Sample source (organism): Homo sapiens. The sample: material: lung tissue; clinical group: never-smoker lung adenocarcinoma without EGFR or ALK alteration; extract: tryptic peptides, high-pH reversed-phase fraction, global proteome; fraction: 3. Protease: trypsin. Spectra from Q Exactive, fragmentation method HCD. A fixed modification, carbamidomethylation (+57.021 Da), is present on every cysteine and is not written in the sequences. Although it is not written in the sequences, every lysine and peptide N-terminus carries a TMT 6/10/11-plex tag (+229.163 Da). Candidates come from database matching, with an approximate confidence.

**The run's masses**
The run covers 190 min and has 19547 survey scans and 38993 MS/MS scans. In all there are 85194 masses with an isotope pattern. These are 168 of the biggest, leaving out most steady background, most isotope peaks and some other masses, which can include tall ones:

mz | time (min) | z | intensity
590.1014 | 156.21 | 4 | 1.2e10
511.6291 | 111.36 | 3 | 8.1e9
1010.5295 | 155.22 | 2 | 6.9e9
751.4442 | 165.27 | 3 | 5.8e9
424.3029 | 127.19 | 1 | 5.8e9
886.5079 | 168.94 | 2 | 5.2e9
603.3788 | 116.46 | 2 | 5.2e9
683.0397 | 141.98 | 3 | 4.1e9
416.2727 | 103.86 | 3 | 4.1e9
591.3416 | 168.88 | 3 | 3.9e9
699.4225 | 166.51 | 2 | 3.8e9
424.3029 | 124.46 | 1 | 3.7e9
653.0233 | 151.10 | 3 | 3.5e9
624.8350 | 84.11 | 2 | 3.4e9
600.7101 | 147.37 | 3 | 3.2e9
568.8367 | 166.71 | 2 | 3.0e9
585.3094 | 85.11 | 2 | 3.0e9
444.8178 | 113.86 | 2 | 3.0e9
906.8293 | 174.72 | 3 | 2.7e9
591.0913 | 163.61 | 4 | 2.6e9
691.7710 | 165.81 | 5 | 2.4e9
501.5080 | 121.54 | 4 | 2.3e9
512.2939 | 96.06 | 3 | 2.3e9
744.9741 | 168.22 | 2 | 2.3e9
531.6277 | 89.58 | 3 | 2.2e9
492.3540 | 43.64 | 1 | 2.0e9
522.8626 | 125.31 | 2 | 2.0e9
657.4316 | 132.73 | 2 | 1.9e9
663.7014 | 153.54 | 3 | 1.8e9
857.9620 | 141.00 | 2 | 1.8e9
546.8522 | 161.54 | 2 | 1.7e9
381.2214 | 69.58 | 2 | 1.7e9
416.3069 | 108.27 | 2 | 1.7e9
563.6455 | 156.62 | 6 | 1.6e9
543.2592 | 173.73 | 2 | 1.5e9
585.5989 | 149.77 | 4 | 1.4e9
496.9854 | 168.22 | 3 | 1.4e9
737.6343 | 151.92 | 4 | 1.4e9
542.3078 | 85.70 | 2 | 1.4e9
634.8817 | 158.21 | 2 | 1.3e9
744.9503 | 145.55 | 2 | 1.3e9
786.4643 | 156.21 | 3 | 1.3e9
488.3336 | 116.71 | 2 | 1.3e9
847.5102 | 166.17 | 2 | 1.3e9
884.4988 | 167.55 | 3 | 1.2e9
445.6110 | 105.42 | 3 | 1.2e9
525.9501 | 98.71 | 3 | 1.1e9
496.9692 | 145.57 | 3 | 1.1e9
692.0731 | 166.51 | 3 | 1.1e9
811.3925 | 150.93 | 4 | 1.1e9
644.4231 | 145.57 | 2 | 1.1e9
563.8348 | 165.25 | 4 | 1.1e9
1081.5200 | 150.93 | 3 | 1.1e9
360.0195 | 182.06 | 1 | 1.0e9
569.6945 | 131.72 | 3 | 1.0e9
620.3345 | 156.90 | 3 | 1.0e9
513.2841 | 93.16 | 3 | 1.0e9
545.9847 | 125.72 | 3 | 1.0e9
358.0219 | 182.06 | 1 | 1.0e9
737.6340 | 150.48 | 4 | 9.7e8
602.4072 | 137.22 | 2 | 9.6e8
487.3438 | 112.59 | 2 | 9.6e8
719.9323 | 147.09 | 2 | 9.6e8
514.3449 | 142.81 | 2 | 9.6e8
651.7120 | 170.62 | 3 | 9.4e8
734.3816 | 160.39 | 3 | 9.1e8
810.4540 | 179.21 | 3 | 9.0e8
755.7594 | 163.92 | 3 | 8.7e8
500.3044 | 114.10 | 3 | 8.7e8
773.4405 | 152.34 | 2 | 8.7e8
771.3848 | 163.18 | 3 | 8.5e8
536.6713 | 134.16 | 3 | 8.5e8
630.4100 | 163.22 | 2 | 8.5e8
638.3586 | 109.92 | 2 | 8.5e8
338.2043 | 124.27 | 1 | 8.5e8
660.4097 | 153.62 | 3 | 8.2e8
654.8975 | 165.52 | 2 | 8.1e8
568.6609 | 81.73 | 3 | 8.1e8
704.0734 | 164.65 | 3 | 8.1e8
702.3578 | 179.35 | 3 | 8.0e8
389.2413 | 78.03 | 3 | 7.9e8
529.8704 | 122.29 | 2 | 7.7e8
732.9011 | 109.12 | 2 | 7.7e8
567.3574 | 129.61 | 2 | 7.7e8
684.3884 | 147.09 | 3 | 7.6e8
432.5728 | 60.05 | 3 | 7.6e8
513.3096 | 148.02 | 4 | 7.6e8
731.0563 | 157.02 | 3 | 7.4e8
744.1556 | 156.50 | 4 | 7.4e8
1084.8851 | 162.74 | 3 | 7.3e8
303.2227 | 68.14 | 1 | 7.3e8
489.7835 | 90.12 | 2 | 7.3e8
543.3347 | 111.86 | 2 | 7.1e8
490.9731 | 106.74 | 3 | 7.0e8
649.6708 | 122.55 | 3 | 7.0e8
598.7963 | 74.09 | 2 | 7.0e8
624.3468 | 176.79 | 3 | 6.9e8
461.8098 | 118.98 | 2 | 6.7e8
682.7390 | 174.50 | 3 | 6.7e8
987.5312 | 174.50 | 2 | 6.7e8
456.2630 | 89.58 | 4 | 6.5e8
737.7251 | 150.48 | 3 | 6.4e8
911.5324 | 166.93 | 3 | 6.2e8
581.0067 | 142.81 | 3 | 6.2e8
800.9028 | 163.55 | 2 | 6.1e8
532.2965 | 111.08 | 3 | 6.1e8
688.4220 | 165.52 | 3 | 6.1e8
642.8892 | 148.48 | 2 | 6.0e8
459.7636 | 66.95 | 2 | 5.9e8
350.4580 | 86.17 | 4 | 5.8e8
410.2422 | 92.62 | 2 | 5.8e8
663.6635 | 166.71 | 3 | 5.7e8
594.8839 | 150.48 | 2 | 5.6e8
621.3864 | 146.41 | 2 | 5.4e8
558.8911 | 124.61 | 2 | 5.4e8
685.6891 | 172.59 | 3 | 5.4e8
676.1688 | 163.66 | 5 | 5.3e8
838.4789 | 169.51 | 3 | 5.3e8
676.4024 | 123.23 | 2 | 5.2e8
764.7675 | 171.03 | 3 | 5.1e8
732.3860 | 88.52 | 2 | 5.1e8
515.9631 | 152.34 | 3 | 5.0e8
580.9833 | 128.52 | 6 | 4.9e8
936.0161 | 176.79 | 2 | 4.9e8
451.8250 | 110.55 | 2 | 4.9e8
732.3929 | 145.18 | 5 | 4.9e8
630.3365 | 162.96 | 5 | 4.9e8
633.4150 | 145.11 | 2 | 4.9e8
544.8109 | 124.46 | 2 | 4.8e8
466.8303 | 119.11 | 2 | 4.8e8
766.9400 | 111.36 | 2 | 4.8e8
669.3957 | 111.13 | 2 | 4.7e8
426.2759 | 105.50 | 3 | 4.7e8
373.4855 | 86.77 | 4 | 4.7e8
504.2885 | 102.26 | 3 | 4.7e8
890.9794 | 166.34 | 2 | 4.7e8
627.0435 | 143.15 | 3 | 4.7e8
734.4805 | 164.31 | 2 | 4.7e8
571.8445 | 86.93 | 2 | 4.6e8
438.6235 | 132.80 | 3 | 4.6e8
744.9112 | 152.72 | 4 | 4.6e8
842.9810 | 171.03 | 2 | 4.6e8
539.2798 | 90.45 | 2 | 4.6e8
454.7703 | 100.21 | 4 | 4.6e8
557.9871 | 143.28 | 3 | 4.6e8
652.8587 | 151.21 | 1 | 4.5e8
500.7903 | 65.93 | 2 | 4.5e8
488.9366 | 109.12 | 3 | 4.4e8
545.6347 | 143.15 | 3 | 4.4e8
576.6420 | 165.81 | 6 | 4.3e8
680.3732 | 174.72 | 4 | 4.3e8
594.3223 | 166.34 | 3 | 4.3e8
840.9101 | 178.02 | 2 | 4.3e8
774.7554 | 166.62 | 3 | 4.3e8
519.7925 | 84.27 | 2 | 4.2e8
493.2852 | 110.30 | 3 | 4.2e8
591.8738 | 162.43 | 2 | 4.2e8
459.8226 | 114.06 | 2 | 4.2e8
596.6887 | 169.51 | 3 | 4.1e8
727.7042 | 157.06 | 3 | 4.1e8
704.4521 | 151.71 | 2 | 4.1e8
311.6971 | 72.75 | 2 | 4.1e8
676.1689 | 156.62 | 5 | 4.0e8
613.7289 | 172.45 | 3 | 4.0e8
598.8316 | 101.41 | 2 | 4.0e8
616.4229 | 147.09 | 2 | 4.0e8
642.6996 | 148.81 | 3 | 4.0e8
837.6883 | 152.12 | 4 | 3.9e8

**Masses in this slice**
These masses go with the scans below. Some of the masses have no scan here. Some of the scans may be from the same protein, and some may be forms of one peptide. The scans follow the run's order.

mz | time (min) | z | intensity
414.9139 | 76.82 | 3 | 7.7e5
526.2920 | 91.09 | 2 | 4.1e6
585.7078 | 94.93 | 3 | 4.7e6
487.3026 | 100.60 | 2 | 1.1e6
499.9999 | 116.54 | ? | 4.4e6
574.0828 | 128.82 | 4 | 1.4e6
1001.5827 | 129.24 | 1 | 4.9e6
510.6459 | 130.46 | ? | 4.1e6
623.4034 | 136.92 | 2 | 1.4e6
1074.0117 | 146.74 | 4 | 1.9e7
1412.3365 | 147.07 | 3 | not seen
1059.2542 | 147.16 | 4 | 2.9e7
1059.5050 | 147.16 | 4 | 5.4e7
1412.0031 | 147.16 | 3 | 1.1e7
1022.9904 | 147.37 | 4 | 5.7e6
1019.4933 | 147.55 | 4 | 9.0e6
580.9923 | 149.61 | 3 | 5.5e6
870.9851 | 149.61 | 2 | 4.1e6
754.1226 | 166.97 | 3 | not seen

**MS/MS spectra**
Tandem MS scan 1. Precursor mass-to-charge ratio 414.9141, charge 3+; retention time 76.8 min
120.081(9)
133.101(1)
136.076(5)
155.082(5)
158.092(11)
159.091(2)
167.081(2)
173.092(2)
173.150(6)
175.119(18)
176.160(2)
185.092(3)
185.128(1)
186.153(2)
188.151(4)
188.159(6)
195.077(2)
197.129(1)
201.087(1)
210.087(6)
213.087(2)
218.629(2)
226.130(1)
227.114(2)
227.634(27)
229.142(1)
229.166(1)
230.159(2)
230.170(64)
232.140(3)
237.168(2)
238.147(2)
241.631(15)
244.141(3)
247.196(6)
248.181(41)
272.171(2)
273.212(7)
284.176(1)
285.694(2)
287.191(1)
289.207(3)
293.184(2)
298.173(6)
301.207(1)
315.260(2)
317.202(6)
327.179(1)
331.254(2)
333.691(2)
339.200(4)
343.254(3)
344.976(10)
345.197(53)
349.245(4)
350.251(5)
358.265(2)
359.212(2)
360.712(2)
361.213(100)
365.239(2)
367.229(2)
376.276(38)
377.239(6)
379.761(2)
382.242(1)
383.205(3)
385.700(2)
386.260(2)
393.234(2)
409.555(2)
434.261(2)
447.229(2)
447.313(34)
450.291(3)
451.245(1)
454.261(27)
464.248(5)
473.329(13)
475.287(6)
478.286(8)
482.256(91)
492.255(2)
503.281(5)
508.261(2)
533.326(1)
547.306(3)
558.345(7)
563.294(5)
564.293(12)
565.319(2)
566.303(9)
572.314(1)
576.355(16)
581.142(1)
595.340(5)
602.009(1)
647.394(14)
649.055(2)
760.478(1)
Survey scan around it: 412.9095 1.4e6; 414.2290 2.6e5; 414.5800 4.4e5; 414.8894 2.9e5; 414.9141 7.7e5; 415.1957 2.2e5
Matched peaks: 376.276 -> y1; 447.313 -> y2; 576.355 -> y3; 647.394 -> y4; 760.478 -> y5; 345.197 -> b1; 482.256 -> b2; 241.631 -> b2++; 595.340 -> b3; 298.173 -> b3++; 333.691 -> b4++; 358.265 -> y1-H2O; 558.345 -> y3-H2O; 464.248 -> b2-H2O; 317.202 -> a1; 454.261 -> a2; 230.170 -> tag ion
Candidate: DHLAEAK via the M+1 peak - confident, 99%

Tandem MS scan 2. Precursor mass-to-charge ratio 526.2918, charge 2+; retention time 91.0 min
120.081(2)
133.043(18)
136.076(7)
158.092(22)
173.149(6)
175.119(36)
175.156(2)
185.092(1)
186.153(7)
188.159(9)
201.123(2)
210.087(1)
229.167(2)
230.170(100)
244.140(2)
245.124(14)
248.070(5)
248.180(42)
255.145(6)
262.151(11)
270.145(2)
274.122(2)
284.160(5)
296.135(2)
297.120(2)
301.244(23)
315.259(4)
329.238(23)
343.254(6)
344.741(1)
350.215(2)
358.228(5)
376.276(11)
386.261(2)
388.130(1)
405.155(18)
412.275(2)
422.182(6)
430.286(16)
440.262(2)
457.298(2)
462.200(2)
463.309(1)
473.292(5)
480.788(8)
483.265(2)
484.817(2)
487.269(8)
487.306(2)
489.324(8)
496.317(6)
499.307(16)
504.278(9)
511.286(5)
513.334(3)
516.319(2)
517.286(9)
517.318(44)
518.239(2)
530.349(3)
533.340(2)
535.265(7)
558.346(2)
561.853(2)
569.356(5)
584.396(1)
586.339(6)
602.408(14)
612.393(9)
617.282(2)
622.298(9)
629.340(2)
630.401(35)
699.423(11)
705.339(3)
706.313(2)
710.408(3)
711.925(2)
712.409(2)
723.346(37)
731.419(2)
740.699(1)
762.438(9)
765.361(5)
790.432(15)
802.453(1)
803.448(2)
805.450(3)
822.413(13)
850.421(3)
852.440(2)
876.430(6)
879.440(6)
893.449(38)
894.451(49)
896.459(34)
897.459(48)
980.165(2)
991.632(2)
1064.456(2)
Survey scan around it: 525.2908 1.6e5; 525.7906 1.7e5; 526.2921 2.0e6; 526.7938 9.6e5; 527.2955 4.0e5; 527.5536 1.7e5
Matched peaks: 175.119 -> y1; 262.151 -> y2; 422.182 -> y3; 535.265 -> y4; 622.298 -> y5; 723.346 -> y6; 329.238 -> b1; 430.286 -> b2; 517.318 -> b3; 630.401 -> b4; 790.432 -> b5; 158.092 -> y1-NH3; 244.140 -> y2-H2O; 245.124 -> y2-NH3; 405.155 -> y3-NH3; 518.239 -> y4-NH3; 705.339 -> y6-H2O; 706.313 -> y6-NH3; 412.275 -> b2-H2O; 499.307 -> b3-H2O; 612.393 -> b4-H2O; 301.244 -> a1; 489.324 -> a3; 602.408 -> a4; 762.438 -> a5; 517.286 -> prec-H2O++; 462.200 -> int. TSLC; 133.043 -> imm C(cam); 230.170 -> tag ion
Candidate: VTSLCSR - confident, 99%

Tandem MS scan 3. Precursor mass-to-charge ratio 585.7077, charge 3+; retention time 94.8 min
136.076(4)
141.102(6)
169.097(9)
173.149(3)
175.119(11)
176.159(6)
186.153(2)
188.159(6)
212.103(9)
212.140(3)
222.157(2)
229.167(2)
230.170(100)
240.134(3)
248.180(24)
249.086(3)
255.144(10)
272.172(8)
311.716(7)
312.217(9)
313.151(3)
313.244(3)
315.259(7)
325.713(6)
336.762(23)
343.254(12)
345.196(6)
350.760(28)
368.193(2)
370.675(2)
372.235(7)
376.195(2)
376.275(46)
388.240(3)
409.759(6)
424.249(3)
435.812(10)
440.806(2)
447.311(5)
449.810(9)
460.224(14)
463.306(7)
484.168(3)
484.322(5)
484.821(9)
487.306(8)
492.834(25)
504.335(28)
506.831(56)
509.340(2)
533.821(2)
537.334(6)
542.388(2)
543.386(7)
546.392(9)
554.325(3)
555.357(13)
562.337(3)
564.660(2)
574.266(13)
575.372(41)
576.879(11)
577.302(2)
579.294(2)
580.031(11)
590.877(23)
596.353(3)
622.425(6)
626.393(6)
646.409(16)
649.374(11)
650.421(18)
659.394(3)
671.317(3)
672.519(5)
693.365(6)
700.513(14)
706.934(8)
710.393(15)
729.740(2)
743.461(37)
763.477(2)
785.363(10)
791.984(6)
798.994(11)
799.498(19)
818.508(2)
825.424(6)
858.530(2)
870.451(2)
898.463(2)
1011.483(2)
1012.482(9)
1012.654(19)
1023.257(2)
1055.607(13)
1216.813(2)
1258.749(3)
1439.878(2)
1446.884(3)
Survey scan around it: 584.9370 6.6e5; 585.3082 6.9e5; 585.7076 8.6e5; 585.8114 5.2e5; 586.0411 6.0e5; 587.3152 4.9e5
Matched peaks: 376.275 -> y1; 504.335 -> y2; 575.372 -> y3; 646.409 -> y4; 743.461 -> y5; 372.235 -> y5++; 1055.607 -> y8; 706.934 -> y9++; 343.254 -> b1; 700.513 -> b2; 350.760 -> b2++; 449.810 -> b4++; 1012.654 -> b5; 506.831 -> b5++; 555.357 -> b6++; 590.877 -> b7++; 626.393 -> b8++; 487.306 -> y2-NH3; 440.806 -> b4-H2O++; 315.259 -> a1; 672.519 -> a2; 580.031 -> prec-NH3+++; 141.102 -> int. PA-CO; 169.097 -> int. PA; 212.103 -> int. NP; 240.134 -> int. PAA; 313.151 -> int. PTN; 368.193 -> int. PAAQ; 230.170 -> tag ion
Candidate: LKPTNPAAQK - confident, 99%

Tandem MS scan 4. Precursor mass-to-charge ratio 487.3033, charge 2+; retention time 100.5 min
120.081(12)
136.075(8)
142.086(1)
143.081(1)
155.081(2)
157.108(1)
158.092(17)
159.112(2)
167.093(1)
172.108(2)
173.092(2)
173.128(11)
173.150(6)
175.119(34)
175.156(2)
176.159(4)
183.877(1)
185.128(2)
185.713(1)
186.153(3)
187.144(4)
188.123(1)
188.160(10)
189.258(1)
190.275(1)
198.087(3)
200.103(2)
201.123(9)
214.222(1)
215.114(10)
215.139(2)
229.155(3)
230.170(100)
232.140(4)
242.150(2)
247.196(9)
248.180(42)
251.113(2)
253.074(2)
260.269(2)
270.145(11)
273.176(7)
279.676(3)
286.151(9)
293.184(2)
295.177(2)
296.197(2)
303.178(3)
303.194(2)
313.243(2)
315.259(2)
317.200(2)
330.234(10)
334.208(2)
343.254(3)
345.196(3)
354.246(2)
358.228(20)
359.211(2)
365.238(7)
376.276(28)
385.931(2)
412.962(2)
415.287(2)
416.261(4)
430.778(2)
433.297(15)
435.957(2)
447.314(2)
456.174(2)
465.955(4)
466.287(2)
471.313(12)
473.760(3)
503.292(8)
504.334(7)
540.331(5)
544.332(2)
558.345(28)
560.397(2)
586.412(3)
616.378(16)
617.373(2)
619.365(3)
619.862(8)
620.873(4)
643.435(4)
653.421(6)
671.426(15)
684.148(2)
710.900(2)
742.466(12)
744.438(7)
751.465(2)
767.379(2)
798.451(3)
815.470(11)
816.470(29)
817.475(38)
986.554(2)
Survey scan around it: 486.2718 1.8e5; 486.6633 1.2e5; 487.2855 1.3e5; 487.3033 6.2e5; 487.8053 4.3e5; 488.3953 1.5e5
Matched peaks: 175.119 -> y1; 232.140 -> y2; 303.178 -> y3; 416.261 -> y4; 503.292 -> y5; 616.378 -> y6; 358.228 -> b1; 471.313 -> b2; 558.345 -> b3; 671.426 -> b4; 742.466 -> b5; 157.108 -> y1-H2O; 158.092 -> y1-NH3; 215.114 -> y2-NH3; 286.151 -> y3-NH3; 540.331 -> b3-H2O; 653.421 -> b4-H2O; 330.234 -> a1; 643.435 -> a4; 242.150 -> int. LAG; 230.170 -> tag ion
Candidate: QLSLAGR - probable, 90%

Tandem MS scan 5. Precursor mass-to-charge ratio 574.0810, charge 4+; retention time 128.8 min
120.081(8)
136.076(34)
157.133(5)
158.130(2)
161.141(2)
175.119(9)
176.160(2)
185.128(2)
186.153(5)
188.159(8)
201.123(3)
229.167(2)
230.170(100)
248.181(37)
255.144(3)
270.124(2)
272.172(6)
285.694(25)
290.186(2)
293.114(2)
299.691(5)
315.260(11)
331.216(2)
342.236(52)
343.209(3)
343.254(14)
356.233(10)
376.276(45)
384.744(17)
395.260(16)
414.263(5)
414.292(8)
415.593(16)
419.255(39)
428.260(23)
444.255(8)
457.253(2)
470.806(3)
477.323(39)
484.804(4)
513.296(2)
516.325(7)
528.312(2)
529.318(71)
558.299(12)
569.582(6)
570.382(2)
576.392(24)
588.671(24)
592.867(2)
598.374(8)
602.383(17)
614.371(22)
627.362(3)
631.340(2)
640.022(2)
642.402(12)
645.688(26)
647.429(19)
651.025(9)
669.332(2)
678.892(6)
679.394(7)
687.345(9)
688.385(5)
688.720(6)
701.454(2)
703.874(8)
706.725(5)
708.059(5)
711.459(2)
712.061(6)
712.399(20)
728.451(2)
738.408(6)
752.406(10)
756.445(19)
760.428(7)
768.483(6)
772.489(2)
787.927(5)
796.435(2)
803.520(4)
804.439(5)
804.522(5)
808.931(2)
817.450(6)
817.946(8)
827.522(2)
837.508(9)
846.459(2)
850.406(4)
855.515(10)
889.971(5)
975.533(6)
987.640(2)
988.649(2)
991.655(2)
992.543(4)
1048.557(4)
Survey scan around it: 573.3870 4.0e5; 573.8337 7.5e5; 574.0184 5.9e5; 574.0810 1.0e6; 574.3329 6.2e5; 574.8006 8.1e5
Matched peaks: 376.276 -> y1; 395.260 -> y5++; 516.325 -> y7++; 415.593 -> y9+++; 588.671 -> y13+++; 975.533 -> y15++; 343.254 -> b1; 414.292 -> b2; 529.318 -> b3; 642.402 -> b4; 756.445 -> b5; 1048.557 -> b7; 631.340 -> b9++; 752.406 -> b11++; 787.927 -> b12++; 602.383 -> y3-NH3; 701.454 -> y4-NH3; 772.489 -> y5-NH3; 614.371 -> y9-NH3++; 678.892 -> y10-NH3++; 760.428 -> y11-NH3++; 817.450 -> y12-NH3++; 315.260 -> a1; 728.451 -> a5; 343.209 -> int. VSR; 136.076 -> imm Y; 230.170 -> tag ion; 679.394 -> y10-NH3++ isotope; 817.946 -> y12-NH3++ isotope
Candidate: LADINYEGRLEAVSRK via the M+1 peak - confident, 99%

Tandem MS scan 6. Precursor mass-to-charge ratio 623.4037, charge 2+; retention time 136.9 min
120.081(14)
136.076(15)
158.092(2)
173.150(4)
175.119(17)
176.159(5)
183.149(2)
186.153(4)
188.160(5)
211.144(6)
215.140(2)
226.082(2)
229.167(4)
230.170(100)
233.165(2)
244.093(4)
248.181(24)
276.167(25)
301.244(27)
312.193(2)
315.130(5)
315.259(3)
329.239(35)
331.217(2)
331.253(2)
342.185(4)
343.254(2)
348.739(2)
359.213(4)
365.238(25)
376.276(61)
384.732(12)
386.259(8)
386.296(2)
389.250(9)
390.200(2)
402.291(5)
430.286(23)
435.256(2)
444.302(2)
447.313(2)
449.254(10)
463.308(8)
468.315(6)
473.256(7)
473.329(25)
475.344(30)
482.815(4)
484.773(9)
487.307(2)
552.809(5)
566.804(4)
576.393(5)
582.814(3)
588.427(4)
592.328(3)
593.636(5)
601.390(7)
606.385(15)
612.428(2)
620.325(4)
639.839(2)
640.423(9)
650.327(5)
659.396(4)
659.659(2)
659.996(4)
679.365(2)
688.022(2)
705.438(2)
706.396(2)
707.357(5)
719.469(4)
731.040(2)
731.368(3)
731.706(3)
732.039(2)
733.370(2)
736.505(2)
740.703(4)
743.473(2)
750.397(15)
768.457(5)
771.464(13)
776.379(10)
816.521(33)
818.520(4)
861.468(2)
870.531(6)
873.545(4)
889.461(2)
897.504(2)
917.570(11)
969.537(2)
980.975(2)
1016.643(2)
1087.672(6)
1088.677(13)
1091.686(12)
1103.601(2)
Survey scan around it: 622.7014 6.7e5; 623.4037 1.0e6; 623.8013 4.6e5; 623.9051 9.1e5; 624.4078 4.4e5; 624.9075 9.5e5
Matched peaks: 376.276 -> y1; 475.344 -> y2; 606.385 -> y3; 719.469 -> y4; 816.521 -> y5; 917.570 -> y6; 329.239 -> b1; 430.286 -> b2; 640.423 -> b4; 771.464 -> b5; 870.531 -> b6; 301.244 -> a1; 402.291 -> a2; 612.428 -> a4; 743.473 -> a5; 312.193 -> int. TPL; 342.185 -> int. PLM; 230.170 -> tag ion
Candidate: VTPLMVK - confident, 99%

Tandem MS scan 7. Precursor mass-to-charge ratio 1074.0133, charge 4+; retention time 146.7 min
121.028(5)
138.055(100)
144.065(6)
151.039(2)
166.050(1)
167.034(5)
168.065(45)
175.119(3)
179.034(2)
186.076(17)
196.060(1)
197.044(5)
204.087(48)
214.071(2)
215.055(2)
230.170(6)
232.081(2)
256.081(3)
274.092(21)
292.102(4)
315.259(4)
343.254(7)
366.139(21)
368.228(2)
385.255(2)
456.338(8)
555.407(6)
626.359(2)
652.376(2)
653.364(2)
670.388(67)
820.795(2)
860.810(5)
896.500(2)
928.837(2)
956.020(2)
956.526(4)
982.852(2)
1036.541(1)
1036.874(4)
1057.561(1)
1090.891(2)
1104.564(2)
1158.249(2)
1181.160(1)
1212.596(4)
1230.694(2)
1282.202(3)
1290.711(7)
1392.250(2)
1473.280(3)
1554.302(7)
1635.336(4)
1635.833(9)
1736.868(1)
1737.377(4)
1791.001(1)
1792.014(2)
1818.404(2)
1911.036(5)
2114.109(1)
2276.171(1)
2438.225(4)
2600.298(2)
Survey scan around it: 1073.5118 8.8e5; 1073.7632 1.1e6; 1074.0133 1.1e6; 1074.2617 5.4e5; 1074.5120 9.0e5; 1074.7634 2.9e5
Matched peaks: 175.119 -> y1; 385.255 -> y3; 670.388 -> y6; 343.254 -> b1; 456.338 -> b2; 555.407 -> b3; 368.228 -> y3-NH3; 652.376 -> y6-H2O; 653.364 -> y6-NH3; 315.259 -> a1; 138.055 -> HexNAc fragment oxonium; 144.065 -> HexNAc fragment oxonium; 168.065 -> HexNAc-2H2O oxonium; 186.076 -> HexNAc-H2O oxonium; 204.087 -> HexNAc oxonium; 274.092 -> NeuAc-H2O oxonium; 292.102 -> NeuAc oxonium; 366.139 -> HexHexNAc oxonium; 860.810 -> Y1+++; 1036.541 -> Y4+++; 1290.711 -> Y1++; 1392.250 -> Y2++; 1473.280 -> Y3++; 1554.302 -> Y4++; 1635.336 -> Y5++; 230.170 -> tag ion; 1036.874 -> Y4+++ isotope; 1635.833 -> Y5++ isotope
Candidate: IIVPLNNREN(HexNAc4Hex5NeuAc1)ISDPTSPLR via the M+2 peak - probable, 90%

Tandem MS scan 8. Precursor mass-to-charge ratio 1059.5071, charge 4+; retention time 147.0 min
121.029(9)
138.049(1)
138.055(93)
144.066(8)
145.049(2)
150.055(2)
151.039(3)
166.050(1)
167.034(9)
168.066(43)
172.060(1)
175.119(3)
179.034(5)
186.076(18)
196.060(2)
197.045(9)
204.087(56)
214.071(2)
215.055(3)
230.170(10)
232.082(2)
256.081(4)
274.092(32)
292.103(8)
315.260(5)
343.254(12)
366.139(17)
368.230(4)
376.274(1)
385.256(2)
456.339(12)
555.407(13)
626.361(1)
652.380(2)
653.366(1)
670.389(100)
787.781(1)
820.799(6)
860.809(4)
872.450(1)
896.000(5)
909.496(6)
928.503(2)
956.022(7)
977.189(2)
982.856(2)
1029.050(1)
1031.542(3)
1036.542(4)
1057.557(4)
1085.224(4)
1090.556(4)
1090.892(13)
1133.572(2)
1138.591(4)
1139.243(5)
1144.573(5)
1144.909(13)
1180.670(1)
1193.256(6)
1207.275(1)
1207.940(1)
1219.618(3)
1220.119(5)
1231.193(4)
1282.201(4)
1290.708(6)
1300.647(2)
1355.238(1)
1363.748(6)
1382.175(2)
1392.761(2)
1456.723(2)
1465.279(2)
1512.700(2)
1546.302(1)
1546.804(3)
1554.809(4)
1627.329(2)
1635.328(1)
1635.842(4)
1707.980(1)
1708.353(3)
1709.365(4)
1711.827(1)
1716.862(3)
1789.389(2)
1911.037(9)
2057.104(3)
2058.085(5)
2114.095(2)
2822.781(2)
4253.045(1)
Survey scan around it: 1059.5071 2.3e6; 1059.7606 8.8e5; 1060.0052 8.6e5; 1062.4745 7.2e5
Matched peaks: 175.119 -> y1; 385.256 -> y3; 670.389 -> y6; 872.450 -> y8; 343.254 -> b1; 456.339 -> b2; 555.407 -> b3; 368.230 -> y3-NH3; 652.380 -> y6-H2O; 653.366 -> y6-NH3; 315.260 -> a1; 138.055 -> HexNAc fragment oxonium; 144.066 -> HexNAc fragment oxonium; 168.066 -> HexNAc-2H2O oxonium; 186.076 -> HexNAc-H2O oxonium; 204.087 -> HexNAc oxonium; 274.092 -> NeuAc-H2O oxonium; 292.103 -> NeuAc oxonium; 366.139 -> HexHexNAc oxonium; 860.809 -> Y1+++; 909.496 -> Y1+Fuc+++; 928.503 -> Y2+++; 977.189 -> Y2+Fuc+++; 1036.542 -> Y4+++; 1090.556 -> Y5+++; 1290.708 -> Y1++; 1363.748 -> Y1+Fuc++; 1465.279 -> Y2+Fuc++; 1635.328 -> Y5++; 230.170 -> tag ion; 1090.892 -> Y5+++ isotope; 1635.842 -> Y5++ isotope
Candidate: IIVPLNNREN(HexNAc3Hex5Fuc1NeuAc1)ISDPTSPLR via the M+1 peak - probable, 90%

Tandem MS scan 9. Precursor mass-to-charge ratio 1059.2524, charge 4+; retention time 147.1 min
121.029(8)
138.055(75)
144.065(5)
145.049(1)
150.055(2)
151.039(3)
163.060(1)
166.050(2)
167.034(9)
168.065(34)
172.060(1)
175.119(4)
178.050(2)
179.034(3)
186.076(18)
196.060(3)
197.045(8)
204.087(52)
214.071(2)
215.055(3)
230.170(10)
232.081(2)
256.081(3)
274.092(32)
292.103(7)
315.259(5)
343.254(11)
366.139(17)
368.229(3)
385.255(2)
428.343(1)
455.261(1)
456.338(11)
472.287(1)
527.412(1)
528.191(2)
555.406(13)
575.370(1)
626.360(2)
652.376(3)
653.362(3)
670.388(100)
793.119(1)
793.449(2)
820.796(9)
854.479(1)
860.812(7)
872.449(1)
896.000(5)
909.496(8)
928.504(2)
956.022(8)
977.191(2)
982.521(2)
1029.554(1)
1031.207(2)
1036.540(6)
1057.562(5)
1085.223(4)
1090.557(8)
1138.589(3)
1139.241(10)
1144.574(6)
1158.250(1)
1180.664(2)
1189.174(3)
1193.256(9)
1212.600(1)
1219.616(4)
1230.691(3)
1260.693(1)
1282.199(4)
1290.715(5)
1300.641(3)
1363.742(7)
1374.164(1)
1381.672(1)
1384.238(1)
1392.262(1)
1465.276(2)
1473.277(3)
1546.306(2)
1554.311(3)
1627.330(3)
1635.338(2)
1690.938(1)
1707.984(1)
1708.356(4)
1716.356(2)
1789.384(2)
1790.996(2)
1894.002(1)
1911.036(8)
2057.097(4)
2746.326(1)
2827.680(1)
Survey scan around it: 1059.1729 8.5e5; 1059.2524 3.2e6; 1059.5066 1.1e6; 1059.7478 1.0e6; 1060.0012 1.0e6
Matched peaks: 175.119 -> y1; 385.255 -> y3; 472.287 -> y4; 670.388 -> y6; 872.449 -> y8; 343.254 -> b1; 456.338 -> b2; 555.406 -> b3; 575.370 -> b8++; 854.479 -> b13++; 368.229 -> y3-NH3; 455.261 -> y4-NH3; 652.376 -> y6-H2O; 653.362 -> y6-NH3; 1690.938 -> b13-NH3; 315.259 -> a1; 428.343 -> a2; 527.412 -> a3; 138.055 -> HexNAc fragment oxonium; 144.065 -> HexNAc fragment oxonium; 168.065 -> HexNAc-2H2O oxonium; 186.076 -> HexNAc-H2O oxonium; 204.087 -> HexNAc oxonium; 274.092 -> NeuAc-H2O oxonium; 292.103 -> NeuAc oxonium; 366.139 -> HexHexNAc oxonium; 528.191 -> Hex2HexNAc oxonium; 793.119 -> Y0+++; 860.812 -> Y1+++; 909.496 -> Y1+Fuc+++; 928.504 -> Y2+++; 977.191 -> Y2+Fuc+++; 982.521 -> Y3+++; 1036.540 -> Y4+++; 1090.557 -> Y5+++; 1189.174 -> Y0++; 1290.715 -> Y1++; 1363.742 -> Y1+Fuc++; 1392.262 -> Y2++; 1465.276 -> Y2+Fuc++; 1473.277 -> Y3++; 1554.311 -> Y4++; 1635.338 -> Y5++; 230.170 -> tag ion; 793.449 -> Y0+++ isotope
Candidate: IIVPLNNREN(HexNAc3Hex5Fuc1NeuAc1)ISDPTSPLR - probable, 90%

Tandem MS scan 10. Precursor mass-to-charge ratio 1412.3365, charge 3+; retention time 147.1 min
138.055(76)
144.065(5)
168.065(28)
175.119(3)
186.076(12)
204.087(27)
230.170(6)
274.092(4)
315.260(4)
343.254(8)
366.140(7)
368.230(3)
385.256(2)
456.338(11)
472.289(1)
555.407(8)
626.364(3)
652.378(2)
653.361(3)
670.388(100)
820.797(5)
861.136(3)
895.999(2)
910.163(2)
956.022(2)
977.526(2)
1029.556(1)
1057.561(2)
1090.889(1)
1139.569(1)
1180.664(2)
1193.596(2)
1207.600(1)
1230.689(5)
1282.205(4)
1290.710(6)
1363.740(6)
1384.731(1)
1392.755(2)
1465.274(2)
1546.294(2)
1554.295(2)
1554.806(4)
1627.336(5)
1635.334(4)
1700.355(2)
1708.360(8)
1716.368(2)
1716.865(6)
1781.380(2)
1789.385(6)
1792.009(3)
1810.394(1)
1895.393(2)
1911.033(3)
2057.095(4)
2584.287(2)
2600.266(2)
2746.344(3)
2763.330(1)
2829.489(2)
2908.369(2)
Matched peaks: 175.119 -> y1; 385.256 -> y3; 472.289 -> y4; 670.388 -> y6; 343.254 -> b1; 456.338 -> b2; 555.407 -> b3; 368.230 -> y3-NH3; 652.378 -> y6-H2O; 653.361 -> y6-NH3; 315.260 -> a1; 138.055 -> HexNAc fragment oxonium; 144.065 -> HexNAc fragment oxonium; 168.065 -> HexNAc-2H2O oxonium; 186.076 -> HexNAc-H2O oxonium; 204.087 -> HexNAc oxonium; 366.140 -> HexHexNAc oxonium; 1290.710 -> Y1++; 1363.740 -> Y1+Fuc++; 1465.274 -> Y2+Fuc++; 1554.295 -> Y4++; 1635.334 -> Y5++; 230.170 -> tag ion; 1554.806 -> Y4++ isotope
Candidate: IIVPLNNRENISDPTSPLR with an N-glycan of about 1858 Da, composition not settled - probable, 90%

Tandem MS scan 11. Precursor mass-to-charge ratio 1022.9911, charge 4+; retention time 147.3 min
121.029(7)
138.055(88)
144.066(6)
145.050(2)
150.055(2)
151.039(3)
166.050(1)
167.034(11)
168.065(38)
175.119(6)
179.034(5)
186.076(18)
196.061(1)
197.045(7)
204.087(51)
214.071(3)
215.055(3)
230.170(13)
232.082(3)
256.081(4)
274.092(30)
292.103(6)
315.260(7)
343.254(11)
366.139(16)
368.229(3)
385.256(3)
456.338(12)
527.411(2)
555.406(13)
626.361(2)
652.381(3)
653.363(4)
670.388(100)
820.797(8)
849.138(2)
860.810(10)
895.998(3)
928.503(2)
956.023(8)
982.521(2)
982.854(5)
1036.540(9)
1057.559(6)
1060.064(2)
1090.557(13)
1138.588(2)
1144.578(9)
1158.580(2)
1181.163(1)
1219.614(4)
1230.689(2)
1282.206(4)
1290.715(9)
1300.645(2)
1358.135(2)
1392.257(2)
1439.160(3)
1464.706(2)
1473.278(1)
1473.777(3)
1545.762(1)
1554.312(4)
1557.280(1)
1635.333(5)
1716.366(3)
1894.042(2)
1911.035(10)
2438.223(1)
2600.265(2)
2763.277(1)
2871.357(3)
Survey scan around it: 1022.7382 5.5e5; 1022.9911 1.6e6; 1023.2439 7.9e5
Matched peaks: 175.119 -> y1; 385.256 -> y3; 670.388 -> y6; 343.254 -> b1; 456.338 -> b2; 555.406 -> b3; 368.229 -> y3-NH3; 652.381 -> y6-H2O; 653.363 -> y6-NH3; 315.260 -> a1; 527.411 -> a3; 138.055 -> HexNAc fragment oxonium; 144.066 -> HexNAc fragment oxonium; 168.065 -> HexNAc-2H2O oxonium; 186.076 -> HexNAc-H2O oxonium; 204.087 -> HexNAc oxonium; 274.092 -> NeuAc-H2O oxonium; 292.103 -> NeuAc oxonium; 366.139 -> HexHexNAc oxonium; 860.810 -> Y1+++; 928.503 -> Y2+++; 982.521 -> Y3+++; 1036.540 -> Y4+++; 1090.557 -> Y5+++; 1290.715 -> Y1++; 1392.257 -> Y2++; 1473.278 -> Y3++; 1554.312 -> Y4++; 1635.333 -> Y5++; 230.170 -> tag ion; 982.854 -> Y3+++ isotope; 1473.777 -> Y3++ isotope
Candidate: IIVPLNNREN(HexNAc3Hex5NeuAc1)ISDPTSPLR via the M+1 peak - probable, 90%

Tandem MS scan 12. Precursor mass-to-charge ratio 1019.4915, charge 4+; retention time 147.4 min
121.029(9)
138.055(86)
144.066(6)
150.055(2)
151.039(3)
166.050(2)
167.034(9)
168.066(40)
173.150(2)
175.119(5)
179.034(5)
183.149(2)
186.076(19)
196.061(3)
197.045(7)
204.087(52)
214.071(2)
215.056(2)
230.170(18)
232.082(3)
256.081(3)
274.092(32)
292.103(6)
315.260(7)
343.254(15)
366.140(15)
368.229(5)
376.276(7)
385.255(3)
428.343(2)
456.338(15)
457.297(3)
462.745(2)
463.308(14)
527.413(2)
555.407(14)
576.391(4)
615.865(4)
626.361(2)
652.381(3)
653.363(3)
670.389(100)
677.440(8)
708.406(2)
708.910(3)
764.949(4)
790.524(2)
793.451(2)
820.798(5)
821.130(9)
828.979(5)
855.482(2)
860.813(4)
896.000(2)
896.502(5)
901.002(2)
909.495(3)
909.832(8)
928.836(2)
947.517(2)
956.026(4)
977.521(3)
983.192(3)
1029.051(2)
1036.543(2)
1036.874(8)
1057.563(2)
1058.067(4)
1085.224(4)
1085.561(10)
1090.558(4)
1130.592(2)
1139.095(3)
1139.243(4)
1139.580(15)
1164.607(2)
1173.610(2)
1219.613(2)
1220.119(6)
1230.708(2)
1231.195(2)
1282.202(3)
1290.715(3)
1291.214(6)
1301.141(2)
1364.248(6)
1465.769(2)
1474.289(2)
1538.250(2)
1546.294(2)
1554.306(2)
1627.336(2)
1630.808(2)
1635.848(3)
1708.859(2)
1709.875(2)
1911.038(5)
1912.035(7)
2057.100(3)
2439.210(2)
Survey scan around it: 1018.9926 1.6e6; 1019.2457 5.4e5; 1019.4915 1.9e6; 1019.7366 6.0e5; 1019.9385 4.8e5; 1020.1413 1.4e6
Matched peaks: 175.119 -> y1; 385.255 -> y3; 670.389 -> y6; 343.254 -> b1; 456.338 -> b2; 555.407 -> b3; 368.229 -> y3-NH3; 652.381 -> y6-H2O; 653.363 -> y6-NH3; 1708.859 -> y15-NH3; 315.260 -> a1; 428.343 -> a2; 527.413 -> a3; 138.055 -> HexNAc fragment oxonium; 144.066 -> HexNAc fragment oxonium; 168.066 -> HexNAc-2H2O oxonium; 186.076 -> HexNAc-H2O oxonium; 204.087 -> HexNAc oxonium; 366.140 -> HexHexNAc oxonium; 860.813 -> Y1+++; 909.495 -> Y1+Fuc+++; 1036.543 -> Y4+++; 1090.558 -> Y5+++; 1290.715 -> Y1++; 1554.306 -> Y4++; 230.170 -> tag ion; 909.832 -> Y1+Fuc+++ isotope; 1291.214 -> Y1++ isotope; 1709.875 -> y15-NH3 isotope
Candidate: IIVPLNNRENISDPTSPLR with an N-glycan of about 1696 Da, composition not settled, taking the precursor as the M+2 isotope peak - probable, 90%

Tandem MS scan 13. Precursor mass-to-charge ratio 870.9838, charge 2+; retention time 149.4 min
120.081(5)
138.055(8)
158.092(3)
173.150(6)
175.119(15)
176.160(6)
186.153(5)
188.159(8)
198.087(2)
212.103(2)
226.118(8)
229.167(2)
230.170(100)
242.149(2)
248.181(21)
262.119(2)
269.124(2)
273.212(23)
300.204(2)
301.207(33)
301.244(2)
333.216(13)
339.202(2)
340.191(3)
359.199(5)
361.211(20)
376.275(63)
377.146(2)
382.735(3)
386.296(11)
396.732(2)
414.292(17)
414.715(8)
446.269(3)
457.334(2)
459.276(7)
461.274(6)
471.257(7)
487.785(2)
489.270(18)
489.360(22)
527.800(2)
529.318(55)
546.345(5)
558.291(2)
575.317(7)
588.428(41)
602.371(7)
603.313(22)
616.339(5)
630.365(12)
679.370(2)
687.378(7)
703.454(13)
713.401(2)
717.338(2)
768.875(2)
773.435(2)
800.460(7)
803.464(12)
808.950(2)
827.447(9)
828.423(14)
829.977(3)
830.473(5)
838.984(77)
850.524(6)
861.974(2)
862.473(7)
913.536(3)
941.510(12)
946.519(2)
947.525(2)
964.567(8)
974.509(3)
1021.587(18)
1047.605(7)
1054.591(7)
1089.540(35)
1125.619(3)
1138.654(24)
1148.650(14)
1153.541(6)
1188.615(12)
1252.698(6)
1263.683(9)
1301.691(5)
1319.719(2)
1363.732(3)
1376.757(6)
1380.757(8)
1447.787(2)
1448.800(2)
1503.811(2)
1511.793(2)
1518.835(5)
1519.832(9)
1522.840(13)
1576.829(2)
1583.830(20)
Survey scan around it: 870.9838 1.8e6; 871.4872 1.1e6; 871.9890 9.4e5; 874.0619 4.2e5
Matched peaks: 175.119 -> y1; 616.339 -> y5; 687.378 -> y6; 800.460 -> y7; 913.536 -> y8; 1138.654 -> y10; 1252.698 -> y11; 1380.757 -> y12; 361.211 -> b1; 489.270 -> b2; 603.313 -> b3; 828.423 -> b5; 941.510 -> b6; 1054.591 -> b7; 1125.619 -> b8; 158.092 -> y1-NH3; 1363.732 -> y12-NH3; 471.257 -> b2-H2O; 333.216 -> a1; 461.274 -> a2; 575.317 -> a3; 861.974 -> prec-H2O++; 862.473 -> prec-NH3++; 339.202 -> int. PQI; 230.170 -> tag ion
Candidate: MQNPQILAALQER - confident, 99%

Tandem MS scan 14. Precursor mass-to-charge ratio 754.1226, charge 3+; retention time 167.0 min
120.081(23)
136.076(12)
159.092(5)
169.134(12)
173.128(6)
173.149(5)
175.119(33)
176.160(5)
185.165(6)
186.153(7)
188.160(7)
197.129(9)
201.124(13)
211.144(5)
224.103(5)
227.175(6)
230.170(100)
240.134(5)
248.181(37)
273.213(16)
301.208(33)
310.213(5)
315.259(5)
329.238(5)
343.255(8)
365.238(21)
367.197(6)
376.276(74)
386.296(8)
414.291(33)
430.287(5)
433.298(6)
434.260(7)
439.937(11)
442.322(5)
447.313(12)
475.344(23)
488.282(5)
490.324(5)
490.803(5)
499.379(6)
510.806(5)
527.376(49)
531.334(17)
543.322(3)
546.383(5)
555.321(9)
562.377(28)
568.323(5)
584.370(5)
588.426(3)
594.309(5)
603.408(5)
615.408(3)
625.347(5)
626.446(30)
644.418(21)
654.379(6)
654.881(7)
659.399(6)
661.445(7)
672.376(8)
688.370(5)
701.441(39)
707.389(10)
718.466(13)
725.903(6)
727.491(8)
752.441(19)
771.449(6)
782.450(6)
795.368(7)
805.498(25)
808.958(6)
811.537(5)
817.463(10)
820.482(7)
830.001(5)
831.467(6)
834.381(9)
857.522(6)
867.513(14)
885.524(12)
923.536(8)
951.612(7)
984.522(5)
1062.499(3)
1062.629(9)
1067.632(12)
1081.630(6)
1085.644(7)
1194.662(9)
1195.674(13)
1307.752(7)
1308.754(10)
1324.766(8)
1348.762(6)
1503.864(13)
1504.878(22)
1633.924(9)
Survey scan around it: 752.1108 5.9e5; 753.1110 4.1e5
Matched peaks: 376.276 -> y1; 475.344 -> y2; 562.377 -> y3; 661.445 -> y4; 718.466 -> y5; 805.498 -> y6; 1062.629 -> y9; 430.287 -> b2; 531.334 -> b3; 644.418 -> b4; 701.441 -> b5; 885.524 -> b7; 1085.644 -> b9; 867.513 -> b7-H2O; 1067.632 -> b9-H2O; 1324.766 -> b12-H2O; 230.170 -> tag ion
Candidate: SLTLGPSLSLGSISGVSVK - confident, 99%

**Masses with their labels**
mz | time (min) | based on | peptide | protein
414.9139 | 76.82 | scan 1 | DHLAEAK via the M+1 peak | AKAP9
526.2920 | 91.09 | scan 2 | VTSLCSR | NUP98
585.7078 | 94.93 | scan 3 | LKPTNPAAQK | NUP98
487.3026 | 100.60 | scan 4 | QLSLAGR | AKAP9 (or a close relative)
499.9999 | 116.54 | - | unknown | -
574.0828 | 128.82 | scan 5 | LADINYEGRLEAVSRK via the M+1 peak | NUP98
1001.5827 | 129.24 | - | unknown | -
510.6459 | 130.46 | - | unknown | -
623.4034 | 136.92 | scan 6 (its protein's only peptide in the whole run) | VTPLMVK | SEPHS2 (rests on one peptide)
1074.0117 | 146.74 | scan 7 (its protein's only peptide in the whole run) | IIVPLNNREN(HexNAc4Hex5NeuAc1)ISDPTSPLR via the M+2 peak | JCHAIN (rests on one peptide)
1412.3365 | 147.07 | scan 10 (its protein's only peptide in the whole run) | IIVPLNNRENISDPTSPLR, glycosylated (about 1858 Da of glycan, composition uncertain) | JCHAIN (rests on one peptide)
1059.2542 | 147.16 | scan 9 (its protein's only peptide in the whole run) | IIVPLNNREN(HexNAc3Hex5Fuc1NeuAc1)ISDPTSPLR | JCHAIN (rests on one peptide)
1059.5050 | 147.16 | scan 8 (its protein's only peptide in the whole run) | IIVPLNNREN(HexNAc3Hex5Fuc1NeuAc1)ISDPTSPLR via the M+1 peak | JCHAIN (rests on one peptide)
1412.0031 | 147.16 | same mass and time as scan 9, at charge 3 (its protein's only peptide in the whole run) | IIVPLNNREN(HexNAc3Hex5Fuc1NeuAc1)ISDPTSPLR | JCHAIN (rests on one peptide)
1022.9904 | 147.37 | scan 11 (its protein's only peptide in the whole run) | IIVPLNNREN(HexNAc3Hex5NeuAc1)ISDPTSPLR via the M+1 peak | JCHAIN (rests on one peptide)
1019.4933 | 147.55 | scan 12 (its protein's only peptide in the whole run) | IIVPLNNRENISDPTSPLR carrying about 1696 Da of N-glycan of unsettled composition, taking the precursor as the M+2 isotope peak | JCHAIN (rests on one peptide)
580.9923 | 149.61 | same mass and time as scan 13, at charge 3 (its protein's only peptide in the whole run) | MQNPQILAALQER | NAP1L1 (rests on one peptide)
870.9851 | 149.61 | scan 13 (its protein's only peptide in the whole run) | MQNPQILAALQER | NAP1L1 (rests on one peptide)
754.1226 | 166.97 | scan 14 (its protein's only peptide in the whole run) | SLTLGPSLSLGSISGVSVK | COBL (rests on one peptide)

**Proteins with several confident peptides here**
- Scans 1 and 4: 2 peptides of A-kinase anchor protein 9 (AKAP9, Q99996). These scans cover residues 1665-1671 and 2738-2744 of its 3907 residues. 1 of the peptides could also come from a close relative.
- Scans 2, 3 and 5: 3 peptides of Nuclear pore complex protein Nup98-Nup96 (NUP98, P52948). These scans cover residues 533-542, 843-858 and 1723-1729 of its 1817 residues.